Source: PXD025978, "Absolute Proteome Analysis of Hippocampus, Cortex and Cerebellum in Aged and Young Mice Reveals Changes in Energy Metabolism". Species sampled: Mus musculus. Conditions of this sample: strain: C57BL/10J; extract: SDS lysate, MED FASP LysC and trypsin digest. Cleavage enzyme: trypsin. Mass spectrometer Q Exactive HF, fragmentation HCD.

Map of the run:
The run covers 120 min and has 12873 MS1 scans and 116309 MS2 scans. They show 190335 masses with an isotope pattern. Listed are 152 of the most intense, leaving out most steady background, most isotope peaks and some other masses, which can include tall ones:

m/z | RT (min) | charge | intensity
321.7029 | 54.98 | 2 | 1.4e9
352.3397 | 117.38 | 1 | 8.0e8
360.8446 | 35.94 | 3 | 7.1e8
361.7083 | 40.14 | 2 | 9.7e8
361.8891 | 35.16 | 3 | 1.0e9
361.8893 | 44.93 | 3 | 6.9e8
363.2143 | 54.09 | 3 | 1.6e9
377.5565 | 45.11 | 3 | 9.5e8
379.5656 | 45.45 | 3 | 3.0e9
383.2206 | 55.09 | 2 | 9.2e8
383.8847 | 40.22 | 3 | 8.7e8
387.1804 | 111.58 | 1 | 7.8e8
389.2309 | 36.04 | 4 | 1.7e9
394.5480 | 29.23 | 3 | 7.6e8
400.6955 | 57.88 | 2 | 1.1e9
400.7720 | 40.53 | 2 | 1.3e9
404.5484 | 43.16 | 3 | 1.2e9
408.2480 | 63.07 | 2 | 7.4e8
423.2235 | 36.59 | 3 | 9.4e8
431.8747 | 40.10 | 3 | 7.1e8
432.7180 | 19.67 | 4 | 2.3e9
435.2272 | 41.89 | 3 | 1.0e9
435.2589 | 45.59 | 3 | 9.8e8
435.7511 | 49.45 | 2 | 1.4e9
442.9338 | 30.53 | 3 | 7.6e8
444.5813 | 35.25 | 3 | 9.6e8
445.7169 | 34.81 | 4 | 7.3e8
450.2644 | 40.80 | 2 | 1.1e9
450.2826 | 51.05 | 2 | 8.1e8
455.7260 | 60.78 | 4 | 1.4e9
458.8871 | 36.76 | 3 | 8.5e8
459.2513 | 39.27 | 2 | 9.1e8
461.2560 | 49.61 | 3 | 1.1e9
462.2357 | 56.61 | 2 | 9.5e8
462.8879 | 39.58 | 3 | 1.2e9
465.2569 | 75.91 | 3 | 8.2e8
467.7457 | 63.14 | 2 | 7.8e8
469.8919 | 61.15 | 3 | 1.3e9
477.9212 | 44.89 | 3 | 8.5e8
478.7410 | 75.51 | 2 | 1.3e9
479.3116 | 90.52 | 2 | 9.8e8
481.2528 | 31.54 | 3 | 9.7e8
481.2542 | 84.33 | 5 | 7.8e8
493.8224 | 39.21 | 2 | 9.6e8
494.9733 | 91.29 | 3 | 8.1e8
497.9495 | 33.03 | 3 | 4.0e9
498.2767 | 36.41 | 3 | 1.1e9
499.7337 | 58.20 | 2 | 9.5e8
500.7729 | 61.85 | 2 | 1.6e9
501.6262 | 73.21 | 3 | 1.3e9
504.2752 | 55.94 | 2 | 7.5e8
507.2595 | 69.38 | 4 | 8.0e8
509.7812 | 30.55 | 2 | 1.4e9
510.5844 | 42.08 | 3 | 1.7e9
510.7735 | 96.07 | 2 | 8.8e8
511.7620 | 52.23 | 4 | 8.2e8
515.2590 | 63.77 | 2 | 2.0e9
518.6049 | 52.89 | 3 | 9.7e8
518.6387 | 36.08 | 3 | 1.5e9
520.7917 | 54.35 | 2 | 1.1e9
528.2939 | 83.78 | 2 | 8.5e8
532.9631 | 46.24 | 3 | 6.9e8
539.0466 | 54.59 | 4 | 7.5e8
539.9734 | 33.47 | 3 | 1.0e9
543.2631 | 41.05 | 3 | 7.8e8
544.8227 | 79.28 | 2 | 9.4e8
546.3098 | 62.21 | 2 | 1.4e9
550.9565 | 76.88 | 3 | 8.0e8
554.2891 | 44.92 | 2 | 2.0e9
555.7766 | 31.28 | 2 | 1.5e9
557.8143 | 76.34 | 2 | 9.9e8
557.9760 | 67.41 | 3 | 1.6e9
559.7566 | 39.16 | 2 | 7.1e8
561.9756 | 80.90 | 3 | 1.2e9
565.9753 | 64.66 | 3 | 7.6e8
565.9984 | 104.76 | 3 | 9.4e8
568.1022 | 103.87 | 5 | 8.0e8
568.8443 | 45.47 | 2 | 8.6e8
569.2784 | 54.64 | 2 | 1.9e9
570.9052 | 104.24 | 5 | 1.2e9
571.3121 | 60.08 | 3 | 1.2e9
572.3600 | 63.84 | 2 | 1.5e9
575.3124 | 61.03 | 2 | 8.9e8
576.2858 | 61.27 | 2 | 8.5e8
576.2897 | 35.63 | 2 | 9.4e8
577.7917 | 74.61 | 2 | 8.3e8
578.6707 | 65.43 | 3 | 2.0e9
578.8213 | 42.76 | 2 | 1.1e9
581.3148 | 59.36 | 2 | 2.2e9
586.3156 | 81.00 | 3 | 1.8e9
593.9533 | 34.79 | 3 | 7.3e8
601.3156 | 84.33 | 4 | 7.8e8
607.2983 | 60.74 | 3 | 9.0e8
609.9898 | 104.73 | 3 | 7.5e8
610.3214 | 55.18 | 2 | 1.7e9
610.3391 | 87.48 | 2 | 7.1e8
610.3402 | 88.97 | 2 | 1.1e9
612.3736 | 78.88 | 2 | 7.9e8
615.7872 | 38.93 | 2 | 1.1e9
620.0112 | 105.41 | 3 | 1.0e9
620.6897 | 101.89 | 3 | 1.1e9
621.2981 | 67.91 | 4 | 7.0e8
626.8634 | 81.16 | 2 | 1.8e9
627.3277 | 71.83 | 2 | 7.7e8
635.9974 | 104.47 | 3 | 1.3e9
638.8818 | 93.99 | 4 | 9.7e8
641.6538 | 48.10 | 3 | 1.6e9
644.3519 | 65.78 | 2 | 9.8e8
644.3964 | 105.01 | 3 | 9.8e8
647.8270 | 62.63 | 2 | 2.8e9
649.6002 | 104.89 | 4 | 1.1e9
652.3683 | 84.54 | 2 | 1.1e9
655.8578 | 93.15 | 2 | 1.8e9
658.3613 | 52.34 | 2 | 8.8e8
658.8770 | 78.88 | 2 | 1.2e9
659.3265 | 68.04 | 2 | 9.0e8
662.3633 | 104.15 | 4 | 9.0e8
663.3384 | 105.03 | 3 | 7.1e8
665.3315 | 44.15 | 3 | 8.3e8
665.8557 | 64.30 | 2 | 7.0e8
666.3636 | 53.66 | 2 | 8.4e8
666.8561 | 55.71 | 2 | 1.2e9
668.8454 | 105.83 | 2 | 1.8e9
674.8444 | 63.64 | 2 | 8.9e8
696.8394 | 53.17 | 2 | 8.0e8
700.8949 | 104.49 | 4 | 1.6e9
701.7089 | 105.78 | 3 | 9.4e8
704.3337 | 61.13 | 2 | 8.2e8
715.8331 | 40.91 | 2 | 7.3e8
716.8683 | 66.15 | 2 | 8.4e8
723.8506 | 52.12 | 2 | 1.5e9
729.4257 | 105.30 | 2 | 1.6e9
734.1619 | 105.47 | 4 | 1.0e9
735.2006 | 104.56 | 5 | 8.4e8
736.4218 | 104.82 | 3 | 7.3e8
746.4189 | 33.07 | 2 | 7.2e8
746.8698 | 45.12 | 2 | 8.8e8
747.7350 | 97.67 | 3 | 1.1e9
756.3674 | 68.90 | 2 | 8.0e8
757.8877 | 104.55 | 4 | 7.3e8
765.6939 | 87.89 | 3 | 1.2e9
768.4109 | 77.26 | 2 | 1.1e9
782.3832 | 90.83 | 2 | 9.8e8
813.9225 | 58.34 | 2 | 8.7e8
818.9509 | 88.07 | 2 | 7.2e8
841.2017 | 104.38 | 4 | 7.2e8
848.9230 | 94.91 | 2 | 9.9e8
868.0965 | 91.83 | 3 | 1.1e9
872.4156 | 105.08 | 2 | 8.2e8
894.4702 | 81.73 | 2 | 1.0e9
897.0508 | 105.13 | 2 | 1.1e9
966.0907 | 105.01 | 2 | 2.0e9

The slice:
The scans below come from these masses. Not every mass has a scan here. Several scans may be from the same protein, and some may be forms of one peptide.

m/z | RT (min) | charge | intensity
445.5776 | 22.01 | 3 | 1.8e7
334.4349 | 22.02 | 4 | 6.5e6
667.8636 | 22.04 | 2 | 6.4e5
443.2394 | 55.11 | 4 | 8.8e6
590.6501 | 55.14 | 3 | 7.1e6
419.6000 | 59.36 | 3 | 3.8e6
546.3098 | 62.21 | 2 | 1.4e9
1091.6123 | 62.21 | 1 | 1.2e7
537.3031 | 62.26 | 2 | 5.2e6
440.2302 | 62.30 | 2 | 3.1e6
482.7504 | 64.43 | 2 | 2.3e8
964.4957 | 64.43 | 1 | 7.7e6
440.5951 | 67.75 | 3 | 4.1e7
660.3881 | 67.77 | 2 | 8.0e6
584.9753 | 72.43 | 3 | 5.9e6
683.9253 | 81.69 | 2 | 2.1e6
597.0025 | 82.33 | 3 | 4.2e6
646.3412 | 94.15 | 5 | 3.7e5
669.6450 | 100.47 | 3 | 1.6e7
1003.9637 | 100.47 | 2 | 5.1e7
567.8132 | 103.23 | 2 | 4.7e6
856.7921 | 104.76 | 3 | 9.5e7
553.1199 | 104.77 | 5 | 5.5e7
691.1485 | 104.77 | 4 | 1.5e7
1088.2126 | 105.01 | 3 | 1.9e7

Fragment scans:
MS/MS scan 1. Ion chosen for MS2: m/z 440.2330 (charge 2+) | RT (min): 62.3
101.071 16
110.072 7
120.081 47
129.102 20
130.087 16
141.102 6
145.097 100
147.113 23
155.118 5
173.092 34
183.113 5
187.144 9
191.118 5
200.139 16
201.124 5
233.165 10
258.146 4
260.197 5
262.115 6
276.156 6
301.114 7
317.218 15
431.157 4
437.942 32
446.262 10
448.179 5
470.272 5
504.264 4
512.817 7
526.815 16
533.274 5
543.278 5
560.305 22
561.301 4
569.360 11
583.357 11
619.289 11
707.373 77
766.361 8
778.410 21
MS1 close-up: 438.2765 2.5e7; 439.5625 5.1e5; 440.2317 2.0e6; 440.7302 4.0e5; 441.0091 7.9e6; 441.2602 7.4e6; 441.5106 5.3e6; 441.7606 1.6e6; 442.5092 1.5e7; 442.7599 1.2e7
Top hit: TAFNEGLK, 99%
Fragment ions: 120.081 (imm(F)), 129.102 (y1-H2O+), 130.087 (y1-NH3+), 145.097 (a2+), 147.113 (y1+), 173.092 (b2+), 260.197 (y2+), 301.114 (internal NEG), 317.218 (y3+), 446.262 (y4+), 543.278 (y5-NH3+), 560.305 (y5+), 707.373 (y6+), 778.410 (y7+)

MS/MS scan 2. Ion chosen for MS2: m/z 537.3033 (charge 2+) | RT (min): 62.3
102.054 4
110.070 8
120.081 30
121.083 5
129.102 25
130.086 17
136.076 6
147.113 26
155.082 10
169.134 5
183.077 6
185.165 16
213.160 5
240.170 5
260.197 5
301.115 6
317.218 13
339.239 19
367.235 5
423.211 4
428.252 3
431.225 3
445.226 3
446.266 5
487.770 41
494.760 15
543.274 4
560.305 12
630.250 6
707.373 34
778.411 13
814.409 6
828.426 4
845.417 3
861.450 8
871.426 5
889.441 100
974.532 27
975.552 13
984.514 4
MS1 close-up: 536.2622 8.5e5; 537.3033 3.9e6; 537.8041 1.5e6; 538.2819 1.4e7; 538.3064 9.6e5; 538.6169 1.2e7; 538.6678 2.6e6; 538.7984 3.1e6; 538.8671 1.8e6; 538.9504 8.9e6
Against scan 1, the neutral mass is about 194.14 Da heavier. Shared peaks include scan 1's y1+, y2+, y3+, y4+, y5+, y6+ and y7+. Shifted by that mass: that scan's b2+ to 367.235 (b4+ here).
Top hit: VIT[Dehydrated]AFNEGLK, 90%
Fragment ions: 102.054 (imm(E)), 120.081 (imm(F)), 121.083 (imm(F) 13C), 129.102 (y1-H2O+), 130.086 (y1-NH3+), 147.113 (y1+), 155.082 (internal T[Dehydrated]A), 185.165 (a2+), 213.160 (b2+), 260.197 (y2+), 301.115 (internal NEG), 317.218 (y3+), 339.239 (a4+), 367.235 (b4+), 428.252 (y4-H2O+), 431.225 (y8++), 446.266 (y4+), 487.770 (y9++), 543.274 (y5-NH3+), 560.305 (y5+), 707.373 (y6+), 778.411 (y7+), 814.409 (b8+), 861.450 (y8+), 974.532 (y9+)

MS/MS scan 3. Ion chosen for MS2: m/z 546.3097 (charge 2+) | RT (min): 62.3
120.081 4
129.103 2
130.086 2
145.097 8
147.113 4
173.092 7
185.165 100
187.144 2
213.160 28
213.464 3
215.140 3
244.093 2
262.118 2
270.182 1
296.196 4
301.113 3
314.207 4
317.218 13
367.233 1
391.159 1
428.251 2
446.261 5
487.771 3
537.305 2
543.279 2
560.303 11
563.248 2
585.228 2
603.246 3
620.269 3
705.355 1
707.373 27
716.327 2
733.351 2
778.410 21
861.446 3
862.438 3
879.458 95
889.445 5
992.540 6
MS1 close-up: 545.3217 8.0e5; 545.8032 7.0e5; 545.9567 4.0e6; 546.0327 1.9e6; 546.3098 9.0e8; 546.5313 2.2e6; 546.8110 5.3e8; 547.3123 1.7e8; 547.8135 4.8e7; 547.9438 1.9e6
Against scan 2, this peptide measures about 18.01 Da heavier. Recurring here: that scan's b2+, y1+, y3+, y4+, y5+, y6+ and y7+. Shifted by that mass: that scan's y8+ to 879.458, y9+ to 992.540.
Top hit: VITAFNEGLK, 99%
Fragment ions: 120.081 (imm(F)), 129.103 (y1-H2O+), 130.086 (y1-NH3+), 145.097 (internal TA-CO), 147.113 (y1+), 173.092 (internal TA), 185.165 (a2+), 187.144 (internal IT-CO), 213.160 (b2+), 215.140 (internal IT), 244.093 (internal NE), 262.118 (internal FN), 296.196 (b3-H2O+), 301.113 (internal NEG), 314.207 (b3+), 317.218 (y3+), 367.233 (b4-H2O+), 391.159 (internal FNE), 428.251 (y4-H2O+), 446.261 (y4+), 487.771 (y9-H2O++), 537.305 (p-H2O++), 543.279 (y5-NH3+), 560.303 (y5+), 707.373 (y6+), 778.410 (y7+), 861.446 (y8-H2O+), 862.438 (y8-NH3+), 879.458 (y8+), 992.540 (y9+)

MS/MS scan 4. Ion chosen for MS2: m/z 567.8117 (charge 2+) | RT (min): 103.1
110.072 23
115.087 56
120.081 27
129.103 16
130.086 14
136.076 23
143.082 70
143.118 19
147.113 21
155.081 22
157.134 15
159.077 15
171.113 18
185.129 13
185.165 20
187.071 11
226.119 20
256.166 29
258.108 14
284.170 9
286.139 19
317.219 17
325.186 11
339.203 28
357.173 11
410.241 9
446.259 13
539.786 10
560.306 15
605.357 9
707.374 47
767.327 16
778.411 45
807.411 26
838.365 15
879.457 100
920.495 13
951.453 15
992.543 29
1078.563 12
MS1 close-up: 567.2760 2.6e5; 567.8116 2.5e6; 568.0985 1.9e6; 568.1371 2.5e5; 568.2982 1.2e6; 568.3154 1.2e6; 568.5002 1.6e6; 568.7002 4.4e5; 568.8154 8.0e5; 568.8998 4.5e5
Relative to scan 3, the neutral mass is about 43.00 Da heavier. The peaks in common include that scan's y1+, y3+, y4+, y5+, y6+, y7+, y8+ and y9+. Shifted by that mass: that scan's b2+ to 256.166.
Top hit: [Carbamyl]-VITAFNEGLK, 85%
Fragment ions: 115.087 (a1+), 120.081 (imm(F)), 129.103 (y1-H2O+), 130.086 (y1-NH3+), 143.082 (b1+), 143.118 (internal GL-CO), 147.113 (y1+), 159.077 (internal EG-CO), 171.113 (internal GL), 187.071 (internal EG), 256.166 (b2+), 317.219 (y3+), 339.203 (b3-H2O+), 410.241 (b4-H2O+), 446.259 (y4+), 560.306 (y5+), 707.374 (y6+), 778.411 (y7+), 879.457 (y8+), 992.543 (y9+)

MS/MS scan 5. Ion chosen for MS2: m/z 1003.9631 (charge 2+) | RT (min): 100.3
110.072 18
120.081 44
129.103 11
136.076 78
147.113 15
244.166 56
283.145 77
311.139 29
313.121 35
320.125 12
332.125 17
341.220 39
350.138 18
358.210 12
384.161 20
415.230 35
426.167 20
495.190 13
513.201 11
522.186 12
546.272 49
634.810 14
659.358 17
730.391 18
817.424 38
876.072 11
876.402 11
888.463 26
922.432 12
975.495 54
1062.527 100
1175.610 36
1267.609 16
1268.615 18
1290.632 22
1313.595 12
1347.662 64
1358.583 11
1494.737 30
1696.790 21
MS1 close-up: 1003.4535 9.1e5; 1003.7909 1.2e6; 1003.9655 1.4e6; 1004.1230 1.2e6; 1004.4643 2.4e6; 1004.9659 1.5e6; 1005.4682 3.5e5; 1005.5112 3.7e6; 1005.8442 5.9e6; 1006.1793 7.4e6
Top hit: YFDSFGDLSSASAIMGNPK, 99%
Fragment ions: 120.081 (imm(F)), 129.103 (y1-H2O+), 136.076 (imm(Y)), 147.113 (y1+), 244.166 (y2+), 283.145 (a2+), 311.139 (b2+), 320.125 (internal FGD), 332.125 (internal FDS-H2O), 350.138 (internal FDS), 358.210 (y3+), 415.230 (y4+), 426.167 (b3+), 495.190 (b4-H2O+), 513.201 (b4+), 546.272 (y5+), 659.358 (y6+), 730.391 (y7+), 817.424 (y8+), 888.463 (y9+), 922.432 (y18++), 975.495 (y10+), 1062.527 (y11+), 1175.610 (y12+), 1290.632 (y13+), 1347.662 (y14+), 1494.737 (y15+), 1696.790 (y17+)

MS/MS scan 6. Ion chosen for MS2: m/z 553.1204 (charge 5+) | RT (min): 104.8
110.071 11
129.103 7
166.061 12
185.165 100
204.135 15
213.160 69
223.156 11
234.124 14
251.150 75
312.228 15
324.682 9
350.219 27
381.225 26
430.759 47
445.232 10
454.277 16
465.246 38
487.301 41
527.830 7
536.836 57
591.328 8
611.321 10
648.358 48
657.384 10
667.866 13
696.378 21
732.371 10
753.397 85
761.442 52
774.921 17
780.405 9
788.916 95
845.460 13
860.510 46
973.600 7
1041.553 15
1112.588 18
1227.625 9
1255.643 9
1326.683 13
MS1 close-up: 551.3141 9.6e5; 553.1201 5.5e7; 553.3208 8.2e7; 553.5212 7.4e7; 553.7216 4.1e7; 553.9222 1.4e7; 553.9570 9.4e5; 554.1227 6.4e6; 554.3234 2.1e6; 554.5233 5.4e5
Top hit: LHVDPENFRLLGNAIVIVLGHHLGK, 99%
Fragment ions: 110.071 (imm(H)), 129.103 (y1-H2O+), 185.165 (internal IV-CO), 204.135 (y2+), 213.160 (internal IV), 223.156 (a2+), 251.150 (b2+), 312.228 (internal VIV), 324.682 (y6++), 350.219 (b3+), 381.225 (y7++), 430.759 (y8++), 445.232 (internal LGHH), 454.277 (y4+), 465.246 (b4+), 487.301 (y9++), 536.836 (y10++), 611.321 (b10++), 648.358 (y6+), 667.866 (b11++), 696.378 (b12++), 753.397 (b13++), 761.442 (y7+), 780.405 (b14-NH3++), 788.916 (b14++), 845.460 (b15++), 860.510 (y8+), 973.600 (y9+)

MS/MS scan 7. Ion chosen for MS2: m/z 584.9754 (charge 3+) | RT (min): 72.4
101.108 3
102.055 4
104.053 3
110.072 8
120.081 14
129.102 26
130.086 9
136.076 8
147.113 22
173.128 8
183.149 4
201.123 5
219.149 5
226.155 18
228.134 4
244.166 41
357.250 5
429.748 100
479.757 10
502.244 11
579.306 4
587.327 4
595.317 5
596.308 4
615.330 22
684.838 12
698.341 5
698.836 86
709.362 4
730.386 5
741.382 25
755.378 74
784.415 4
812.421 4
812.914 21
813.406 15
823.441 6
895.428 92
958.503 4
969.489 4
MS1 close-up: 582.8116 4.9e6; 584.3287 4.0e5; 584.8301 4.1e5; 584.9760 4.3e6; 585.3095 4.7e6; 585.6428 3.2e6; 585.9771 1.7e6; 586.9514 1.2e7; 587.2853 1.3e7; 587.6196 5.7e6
Top hit: [Gln->pyro-Glu]-QLVRDNADLRCELPK, 90%
Fragment ions: 101.108 (imm(K)), 102.055 (imm(E)), 129.102 (y1-H2O+), 130.086 (y1-NH3+), 147.113 (y1+), 226.155 (y2-H2O+), 244.166 (y2+), 357.250 (y3+), 429.748 (y7++), 502.244 (internal LRCE), 595.317 (b5+), 698.836 (b12++), 709.362 (b6+), 755.378 (b13++), 895.428 (b8+)

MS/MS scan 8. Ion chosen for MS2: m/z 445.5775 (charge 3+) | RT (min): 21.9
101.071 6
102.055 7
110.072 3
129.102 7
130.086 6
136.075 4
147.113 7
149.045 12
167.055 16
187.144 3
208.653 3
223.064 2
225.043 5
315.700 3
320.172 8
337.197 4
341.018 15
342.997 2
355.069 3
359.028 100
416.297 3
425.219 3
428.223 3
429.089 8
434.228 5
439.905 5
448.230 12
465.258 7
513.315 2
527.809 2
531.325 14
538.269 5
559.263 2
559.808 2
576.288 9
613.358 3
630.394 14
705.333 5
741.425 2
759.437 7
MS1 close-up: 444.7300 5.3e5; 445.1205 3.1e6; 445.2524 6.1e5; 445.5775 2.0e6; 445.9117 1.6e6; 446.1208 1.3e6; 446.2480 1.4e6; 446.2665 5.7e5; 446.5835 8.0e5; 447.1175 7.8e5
Top hit: RYQQEVDRIK, 99%
Fragment ions: 101.071 (imm(Q)), 102.055 (imm(E)), 129.102 (y1-H2O+), 130.086 (y1-NH3+), 136.075 (imm(Y)), 147.113 (y1+), 208.653 (y3++), 315.700 (y5++), 320.172 (b2+), 416.297 (y3+), 439.905 (p-NH3+++), 448.230 (b3+), 513.315 (y4-H2O+), 531.325 (y4+), 538.269 (b8++), 559.263 (b4-NH3+), 576.288 (b4+), 630.394 (y5+), 705.333 (b5+), 741.425 (y6-H2O+), 759.437 (y6+)

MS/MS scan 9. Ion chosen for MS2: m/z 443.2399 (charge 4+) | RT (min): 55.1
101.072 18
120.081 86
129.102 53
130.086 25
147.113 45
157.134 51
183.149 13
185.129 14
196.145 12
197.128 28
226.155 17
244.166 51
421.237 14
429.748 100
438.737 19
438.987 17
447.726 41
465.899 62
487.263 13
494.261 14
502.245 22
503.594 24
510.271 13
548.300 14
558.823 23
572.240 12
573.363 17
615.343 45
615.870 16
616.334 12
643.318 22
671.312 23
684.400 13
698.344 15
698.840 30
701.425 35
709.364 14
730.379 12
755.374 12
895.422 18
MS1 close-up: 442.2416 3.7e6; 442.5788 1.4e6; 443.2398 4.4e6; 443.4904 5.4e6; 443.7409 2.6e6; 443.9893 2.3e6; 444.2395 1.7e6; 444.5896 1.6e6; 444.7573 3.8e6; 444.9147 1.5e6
Relative to scan 7, this peptide measures about 17.03 Da heavier. The peaks in common include that scan's y1+, y2+ and y7++.
Top hit: QLVRDNADLRCELPK, 90%
Fragment ions: 101.072 (a1+), 129.102 (y1-H2O+), 130.086 (y1-NH3+), 147.113 (y1+), 226.155 (y2-H2O+), 244.166 (y2+), 421.237 (y7-NH3++), 429.748 (y7++), 438.737 (p-H2O++++), 438.987 (p-NH3++++), 447.726 (b8-H2O++), 487.263 (y8++), 502.245 (internal LRCE), 510.271 (y13+++), 698.344 (b12-H2O++), 698.840 (b12-NH3++), 709.364 (b6-NH3+), 755.374 (b13-NH3++), 895.422 (b8-NH3+)

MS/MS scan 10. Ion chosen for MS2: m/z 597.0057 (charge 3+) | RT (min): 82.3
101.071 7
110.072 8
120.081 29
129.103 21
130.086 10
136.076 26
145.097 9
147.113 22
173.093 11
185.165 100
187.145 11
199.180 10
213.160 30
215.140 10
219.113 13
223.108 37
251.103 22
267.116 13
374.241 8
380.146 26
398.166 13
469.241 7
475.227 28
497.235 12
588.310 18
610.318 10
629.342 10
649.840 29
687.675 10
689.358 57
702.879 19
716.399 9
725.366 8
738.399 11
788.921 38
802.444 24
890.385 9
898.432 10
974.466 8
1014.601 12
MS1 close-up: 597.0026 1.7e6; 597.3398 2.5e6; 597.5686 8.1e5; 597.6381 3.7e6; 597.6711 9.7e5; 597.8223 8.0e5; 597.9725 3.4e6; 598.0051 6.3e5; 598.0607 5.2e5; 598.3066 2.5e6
Relative to scan 3, the neutral mass is about 697.39 Da heavier. Shared peaks include that scan's b2+ and y1+. Moved by the same mass: that scan's y3+ to 1014.601 (y9+ here).
Top hit: VITAFNEGLKNLDNLK, 90%
Fragment ions: 120.081 (imm(F)), 129.103 (y1-H2O+), 130.086 (y1-NH3+), 147.113 (y1+), 185.165 (a2+), 213.160 (b2+), 374.241 (y3+), 629.342 (y11++), 702.879 (y12++), 716.399 (y6+), 738.399 (y13++), 788.921 (y14++), 1014.601 (y9+)

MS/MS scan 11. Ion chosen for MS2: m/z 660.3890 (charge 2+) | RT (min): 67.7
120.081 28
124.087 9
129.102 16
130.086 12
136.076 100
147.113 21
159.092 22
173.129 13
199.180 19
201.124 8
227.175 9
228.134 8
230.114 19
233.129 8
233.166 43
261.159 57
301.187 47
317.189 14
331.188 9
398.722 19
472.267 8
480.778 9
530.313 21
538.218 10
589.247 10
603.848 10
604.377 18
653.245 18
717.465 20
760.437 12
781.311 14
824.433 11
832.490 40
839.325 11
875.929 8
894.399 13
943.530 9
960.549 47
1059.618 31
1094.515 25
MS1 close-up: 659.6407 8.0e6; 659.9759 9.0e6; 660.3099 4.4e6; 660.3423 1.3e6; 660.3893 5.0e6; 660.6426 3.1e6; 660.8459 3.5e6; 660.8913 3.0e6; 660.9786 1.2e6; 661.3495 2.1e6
Top hit: LFVQDLTTRVK, 99%
Fragment ions: 120.081 (imm(F)), 129.102 (y1-H2O+), 130.086 (y1-NH3+), 147.113 (y1+), 228.134 (internal VQ), 233.166 (a2+), 261.159 (b2+), 472.267 (y8-NH3++), 480.778 (y8++), 530.313 (y9++), 603.848 (y10++), 604.377 (y5+), 717.465 (y6+), 832.490 (y7+), 943.530 (y8-NH3+), 960.549 (y8+), 1059.618 (y9+)

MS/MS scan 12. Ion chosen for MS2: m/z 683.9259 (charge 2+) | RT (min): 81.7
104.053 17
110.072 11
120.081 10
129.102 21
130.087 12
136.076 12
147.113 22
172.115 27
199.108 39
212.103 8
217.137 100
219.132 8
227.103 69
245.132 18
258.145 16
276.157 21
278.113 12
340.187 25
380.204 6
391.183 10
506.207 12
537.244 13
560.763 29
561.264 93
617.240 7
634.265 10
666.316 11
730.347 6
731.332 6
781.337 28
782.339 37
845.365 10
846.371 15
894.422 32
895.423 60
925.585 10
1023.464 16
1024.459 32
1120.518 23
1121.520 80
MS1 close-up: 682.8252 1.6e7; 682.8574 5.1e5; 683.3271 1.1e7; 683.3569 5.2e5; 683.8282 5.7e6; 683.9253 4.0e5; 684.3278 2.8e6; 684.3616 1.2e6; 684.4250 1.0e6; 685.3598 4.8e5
Top hit: GTALVLARLPLDK, 60%
Fragment ions: 129.102 (y1-H2O+), 130.087 (y1-NH3+), 147.113 (y1+), 212.103 (b3-H2O+), 925.585 (y8+)
Apparently also in the isolation window: MLPELFQDDEK (2+), giving 245.132 (b2+), 276.157 (y2+), 391.183 (y3+), 506.207 (y4+), 634.265 (y5+), 781.337 (y6+), 894.422 (y7+), 1023.464 (y8+), 1120.518 (y9+)

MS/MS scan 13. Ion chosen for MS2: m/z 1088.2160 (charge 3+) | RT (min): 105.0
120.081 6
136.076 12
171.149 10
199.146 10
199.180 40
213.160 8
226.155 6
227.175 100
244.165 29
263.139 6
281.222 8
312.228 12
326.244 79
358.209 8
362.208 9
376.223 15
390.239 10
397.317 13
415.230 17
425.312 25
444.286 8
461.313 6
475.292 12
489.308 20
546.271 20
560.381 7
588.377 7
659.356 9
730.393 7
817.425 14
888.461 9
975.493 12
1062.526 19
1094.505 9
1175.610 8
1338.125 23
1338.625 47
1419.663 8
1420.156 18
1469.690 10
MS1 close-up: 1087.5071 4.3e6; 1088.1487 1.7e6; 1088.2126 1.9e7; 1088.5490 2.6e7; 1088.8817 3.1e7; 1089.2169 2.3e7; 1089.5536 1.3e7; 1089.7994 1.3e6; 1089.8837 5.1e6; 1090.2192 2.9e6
Relative to scan 5, the neutral mass is about 1255.71 Da heavier. The peaks in common include that scan's y5+, y6+, y7+, y8+, y9+, y10+, y11+ and y12+.
Top hit: LLVVYPWTQRYFDSFGDLSSASAIMGNPK, 99%
Fragment ions: 120.081 (imm(F)), 136.076 (imm(Y)), 171.149 (internal VV-CO), 199.146 (internal VV), 199.180 (a2+), 213.160 (internal LV), 226.155 (y2-H2O+), 227.175 (b2+), 244.165 (y2+), 263.139 (internal VY), 312.228 (internal LVV), 326.244 (b3+), 358.209 (y3+), 362.208 (internal VVY), 397.317 (a4+), 415.230 (y4+), 425.312 (b4+), 475.292 (internal LVVY), 546.271 (y5+), 560.381 (a5+), 588.377 (b5+), 659.356 (y6+), 730.393 (y7+), 817.425 (y8+), 888.461 (y9+), 975.493 (y10+), 1062.526 (y11+), 1175.610 (y12+), 1338.125 (y24++), 1338.625 (y24++ 13C), 1419.663 (y25++), 1420.156 (y25++ 13C)

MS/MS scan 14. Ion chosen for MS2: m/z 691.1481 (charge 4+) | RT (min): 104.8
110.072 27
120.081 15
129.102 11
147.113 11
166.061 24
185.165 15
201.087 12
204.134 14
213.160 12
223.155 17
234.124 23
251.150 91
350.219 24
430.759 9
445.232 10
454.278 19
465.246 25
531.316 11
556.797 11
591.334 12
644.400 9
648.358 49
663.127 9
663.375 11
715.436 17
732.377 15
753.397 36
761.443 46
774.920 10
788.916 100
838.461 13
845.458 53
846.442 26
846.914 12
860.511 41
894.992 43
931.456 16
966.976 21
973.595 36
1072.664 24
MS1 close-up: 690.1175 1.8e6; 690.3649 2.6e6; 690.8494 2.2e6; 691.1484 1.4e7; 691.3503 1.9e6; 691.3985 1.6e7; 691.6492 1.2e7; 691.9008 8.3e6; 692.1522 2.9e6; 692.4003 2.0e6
The same neutral mass as scan 6, at another charge and at about the same time. The peaks in common include scan 6's b15++, y2+, y4+, y6+, y7+, y8+, y8++ and y9+.
Top hit: LHVDPENFRLLGNAIVIVLGHHLGK, 99%
Fragment ions: 110.072 (imm(H)), 120.081 (imm(F)), 129.102 (y1-H2O+), 147.113 (y1+), 185.165 (internal IV-CO), 204.134 (y2+), 213.160 (internal IV), 223.155 (a2+), 251.150 (b2+), 350.219 (b3+), 430.759 (y8++), 445.232 (internal LGHH), 454.278 (y4+), 465.246 (b4+), 591.334 (y5+), 648.358 (y6+), 753.397 (b13++), 761.443 (y7+), 788.916 (b14++), 845.458 (b15++), 860.511 (y8+), 894.992 (b16++), 973.595 (y9+), 1072.664 (y10+)

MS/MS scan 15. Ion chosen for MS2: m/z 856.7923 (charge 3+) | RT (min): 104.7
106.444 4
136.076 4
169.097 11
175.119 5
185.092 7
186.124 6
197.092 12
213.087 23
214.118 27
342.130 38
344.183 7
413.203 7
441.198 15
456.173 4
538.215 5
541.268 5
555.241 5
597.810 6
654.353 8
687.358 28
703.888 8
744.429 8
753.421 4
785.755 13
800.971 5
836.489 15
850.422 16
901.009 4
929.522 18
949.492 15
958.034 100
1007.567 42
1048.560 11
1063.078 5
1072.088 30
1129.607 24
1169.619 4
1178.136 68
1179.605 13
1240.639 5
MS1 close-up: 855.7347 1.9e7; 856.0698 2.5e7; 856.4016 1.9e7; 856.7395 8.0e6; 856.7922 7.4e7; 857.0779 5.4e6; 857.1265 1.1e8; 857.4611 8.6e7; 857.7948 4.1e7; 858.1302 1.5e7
Top hit: VNPDEVGGEALGRLLVVYPWTQR, 99%
Fragment ions: 136.076 (imm(Y)), 175.119 (y1+), 185.092 (internal PD-CO), 186.124 (a2+), 197.092 (b2-NH3+), 213.087 (internal PD), 214.118 (b2+), 342.130 (internal PDE), 344.183 (y5++), 441.198 (internal PDEV), 456.173 (internal NPDE), 538.215 (b5-NH3+), 555.241 (b5+), 687.358 (y5+), 744.429 (y12++), 785.755 (y21+++), 800.971 (y13++), 836.489 (y14++), 850.422 (y6+), 901.009 (y15++), 929.522 (y16++), 949.492 (y7+), 958.034 (y17++), 1007.567 (y18++), 1048.560 (y8+), 1063.078 (y19-H2O++), 1072.088 (y19++), 1129.607 (y20++), 1169.619 (y21-NH3++), 1178.136 (y21++)

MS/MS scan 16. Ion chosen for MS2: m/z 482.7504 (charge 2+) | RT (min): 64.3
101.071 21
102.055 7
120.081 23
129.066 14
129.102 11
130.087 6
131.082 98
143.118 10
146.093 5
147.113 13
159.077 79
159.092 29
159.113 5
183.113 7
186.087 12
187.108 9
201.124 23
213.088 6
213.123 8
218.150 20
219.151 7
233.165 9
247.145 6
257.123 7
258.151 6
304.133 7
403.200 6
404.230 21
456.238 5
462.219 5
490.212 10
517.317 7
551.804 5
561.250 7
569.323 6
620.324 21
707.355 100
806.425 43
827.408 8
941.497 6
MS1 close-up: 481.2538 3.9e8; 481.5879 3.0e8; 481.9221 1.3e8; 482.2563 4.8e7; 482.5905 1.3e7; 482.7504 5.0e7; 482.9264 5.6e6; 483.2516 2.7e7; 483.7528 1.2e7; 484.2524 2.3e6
Top hit: SAVSCLWAK, 99%
Fragment ions: 129.102 (y1-H2O+), 130.087 (y1-NH3+), 131.082 (a2+), 147.113 (y1+), 159.077 (b2+), 159.092 (imm(W)), 159.113 (internal VS-CO), 187.108 (internal VS), 201.124 (y2-NH3+), 218.150 (y2+), 219.151 (y2+ 13C), 304.133 (internal SCL), 403.200 (internal VSCL), 404.230 (y3+), 490.212 (internal SCLW), 517.317 (y4+), 620.324 (y5+), 707.355 (y6+), 806.425 (y7+)

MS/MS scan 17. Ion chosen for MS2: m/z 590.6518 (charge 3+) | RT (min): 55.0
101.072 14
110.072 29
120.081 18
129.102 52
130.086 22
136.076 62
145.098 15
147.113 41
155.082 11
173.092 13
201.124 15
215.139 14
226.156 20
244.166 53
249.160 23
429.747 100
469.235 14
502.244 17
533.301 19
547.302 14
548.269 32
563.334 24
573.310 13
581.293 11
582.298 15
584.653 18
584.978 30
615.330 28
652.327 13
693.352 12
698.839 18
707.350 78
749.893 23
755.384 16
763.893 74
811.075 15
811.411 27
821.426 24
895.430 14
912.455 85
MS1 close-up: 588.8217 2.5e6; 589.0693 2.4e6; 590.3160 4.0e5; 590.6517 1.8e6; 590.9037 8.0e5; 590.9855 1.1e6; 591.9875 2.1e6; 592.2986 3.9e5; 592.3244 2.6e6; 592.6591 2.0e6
Same neutral mass as scan 9, in a different charge state and at about the same time. The peaks in common include scan 9's y1+, y2+ and y7++.
Top hit: QLVRDNADLRCELPK, 90%
Fragment ions: 101.072 (a1+), 129.102 (y1-H2O+), 130.086 (y1-NH3+), 147.113 (y1+), 226.156 (y2-H2O+), 244.166 (y2+), 429.747 (y7++), 502.244 (internal LRCE), 584.978 (p-NH3+++), 698.839 (b12-NH3++), 707.350 (b12++), 755.384 (b13-NH3++), 763.893 (b13++), 895.430 (b8-NH3+), 912.455 (b8+)

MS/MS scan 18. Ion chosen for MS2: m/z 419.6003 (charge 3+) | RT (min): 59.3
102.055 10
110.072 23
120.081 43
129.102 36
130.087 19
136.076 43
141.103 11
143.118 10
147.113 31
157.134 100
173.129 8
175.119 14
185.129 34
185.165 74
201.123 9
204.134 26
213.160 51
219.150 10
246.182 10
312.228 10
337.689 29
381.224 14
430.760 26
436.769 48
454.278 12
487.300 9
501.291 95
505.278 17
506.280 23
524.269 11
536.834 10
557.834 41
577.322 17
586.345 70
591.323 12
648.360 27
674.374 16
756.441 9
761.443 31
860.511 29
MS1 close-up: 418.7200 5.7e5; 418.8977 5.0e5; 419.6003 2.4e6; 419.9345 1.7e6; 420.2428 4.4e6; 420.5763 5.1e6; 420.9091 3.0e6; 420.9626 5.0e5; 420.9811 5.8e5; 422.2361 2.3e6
Against scan 14, this peptide measures about 1504.78 Da lighter. Shared peaks include that scan's y1+, y2+, y4+, y6+, y7+, y8+ and y8++.
Top hit: AIVIVLGHHLGK, 99%
Fragment ions: 110.072 (imm(H)), 129.102 (y1-H2O+), 130.087 (y1-NH3+), 147.113 (y1+), 157.134 (a2+), 185.129 (b2+), 204.134 (y2+), 312.228 (internal VIV), 381.224 (y7++), 430.760 (y8++), 454.278 (y4+), 487.300 (y9++), 536.834 (y10++), 648.360 (y6+), 761.443 (y7+), 860.511 (y8+)

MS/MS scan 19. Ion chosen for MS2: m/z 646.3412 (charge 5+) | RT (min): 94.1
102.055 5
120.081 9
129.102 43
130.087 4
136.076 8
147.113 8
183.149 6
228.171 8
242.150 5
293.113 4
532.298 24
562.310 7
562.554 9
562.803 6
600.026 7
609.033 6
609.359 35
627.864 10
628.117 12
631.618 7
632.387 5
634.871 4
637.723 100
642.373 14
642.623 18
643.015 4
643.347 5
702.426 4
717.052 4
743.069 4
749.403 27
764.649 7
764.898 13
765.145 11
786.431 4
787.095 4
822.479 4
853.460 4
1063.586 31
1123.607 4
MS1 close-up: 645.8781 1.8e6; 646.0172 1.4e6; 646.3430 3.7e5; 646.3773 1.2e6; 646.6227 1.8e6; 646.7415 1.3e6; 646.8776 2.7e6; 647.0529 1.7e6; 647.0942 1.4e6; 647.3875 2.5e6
Top hit: IQTSFYELPTDSHASLRDSLLTHIQNLK, 60%
Fragment ions: 102.055 (imm(E)), 120.081 (imm(F)), 129.102 (y1-H2O+), 130.087 (y1-NH3+), 136.076 (imm(Y)), 147.113 (y1+), 242.150 (b2+), 717.052 (y19+++), 749.403 (y20+++), 787.095 (y21+++), 1123.607 (y20++)

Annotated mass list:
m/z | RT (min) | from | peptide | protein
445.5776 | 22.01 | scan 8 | RYQQEVDRIK | Kif5c (or a close relative)
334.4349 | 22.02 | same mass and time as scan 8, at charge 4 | RYQQEVDRIK | Kif5c (or a close relative)
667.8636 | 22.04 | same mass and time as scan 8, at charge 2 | RYQQEVDRIK | Kif5c (or a close relative)
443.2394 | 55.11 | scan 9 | QLVRDNADLRCELPK | Kif5c (or a close relative)
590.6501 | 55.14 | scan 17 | QLVRDNADLRCELPK | Kif5c (or a close relative)
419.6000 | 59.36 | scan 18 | AIVIVLGHHLGK | Hbb-b2 (or a close relative)
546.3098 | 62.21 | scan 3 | VITAFNEGLK | Hbb-b2 (or a close relative)
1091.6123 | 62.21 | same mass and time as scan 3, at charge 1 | VITAFNEGLK | Hbb-b2 (or a close relative)
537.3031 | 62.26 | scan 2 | VIT[Dehydrated]AFNEGLK | Hbb-b2 (or a close relative)
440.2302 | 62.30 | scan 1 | TAFNEGLK | Hbb-b2 (or a close relative)
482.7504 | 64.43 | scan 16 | SAVSCLWAK | Hbb-b2 (or a close relative)
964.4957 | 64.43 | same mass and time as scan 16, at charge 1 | SAVSCLWAK | Hbb-b2 (or a close relative)
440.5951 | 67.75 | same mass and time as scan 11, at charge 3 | LFVQDLTTRVK | Kif5c
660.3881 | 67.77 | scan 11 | LFVQDLTTRVK | Kif5c
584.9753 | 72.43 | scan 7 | [Gln->pyro-Glu]-QLVRDNADLRCELPK | Kif5c (or a close relative)
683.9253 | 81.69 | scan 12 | GTALVLARLPLDK (uncertain) | Tnpo3, if the peptide is right
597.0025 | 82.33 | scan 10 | VITAFNEGLKNLDNLK | Hbb-b2 (or a close relative)
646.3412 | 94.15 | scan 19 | IQTSFYELPTDSHASLRDSLLTHIQNLK (uncertain) | Tnpo3, if the peptide is right
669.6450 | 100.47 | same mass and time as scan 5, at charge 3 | YFDSFGDLSSASAIMGNPK | Hbb-b2 (or a close relative)
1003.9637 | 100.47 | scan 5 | YFDSFGDLSSASAIMGNPK | Hbb-b2 (or a close relative)
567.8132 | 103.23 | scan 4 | [Carbamyl]-VITAFNEGLK | Hbb-b2 (or a close relative)
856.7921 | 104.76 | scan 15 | VNPDEVGGEALGRLLVVYPWTQR | Hbb-b2 (or a close relative)
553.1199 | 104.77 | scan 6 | LHVDPENFRLLGNAIVIVLGHHLGK | Hbb-b2 (or a close relative)
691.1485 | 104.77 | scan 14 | LHVDPENFRLLGNAIVIVLGHHLGK | Hbb-b2 (or a close relative)
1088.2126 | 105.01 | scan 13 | LLVVYPWTQRYFDSFGDLSSASAIMGNPK | Hbb-b2 (or a close relative)

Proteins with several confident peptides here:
- Scans 1, 2, 3, 4, 5, 6, 10, 13, 14, 15, 16 and 18: 9 peptides of Hemoglobin subunit beta-2 (Hbb-b2, P02089). These scans cover residues 10-60, 68-83 and 97-121 of its 147 residues.
- Scans 7, 8, 9, 11 and 17: 3 peptides of Kinesin heavy chain isoform 5C (Kif5c, P28738). These scans cover residues 803-813, 849-863 and 895-904 of its 956 residues. 2 of the peptides could also come from a close relative.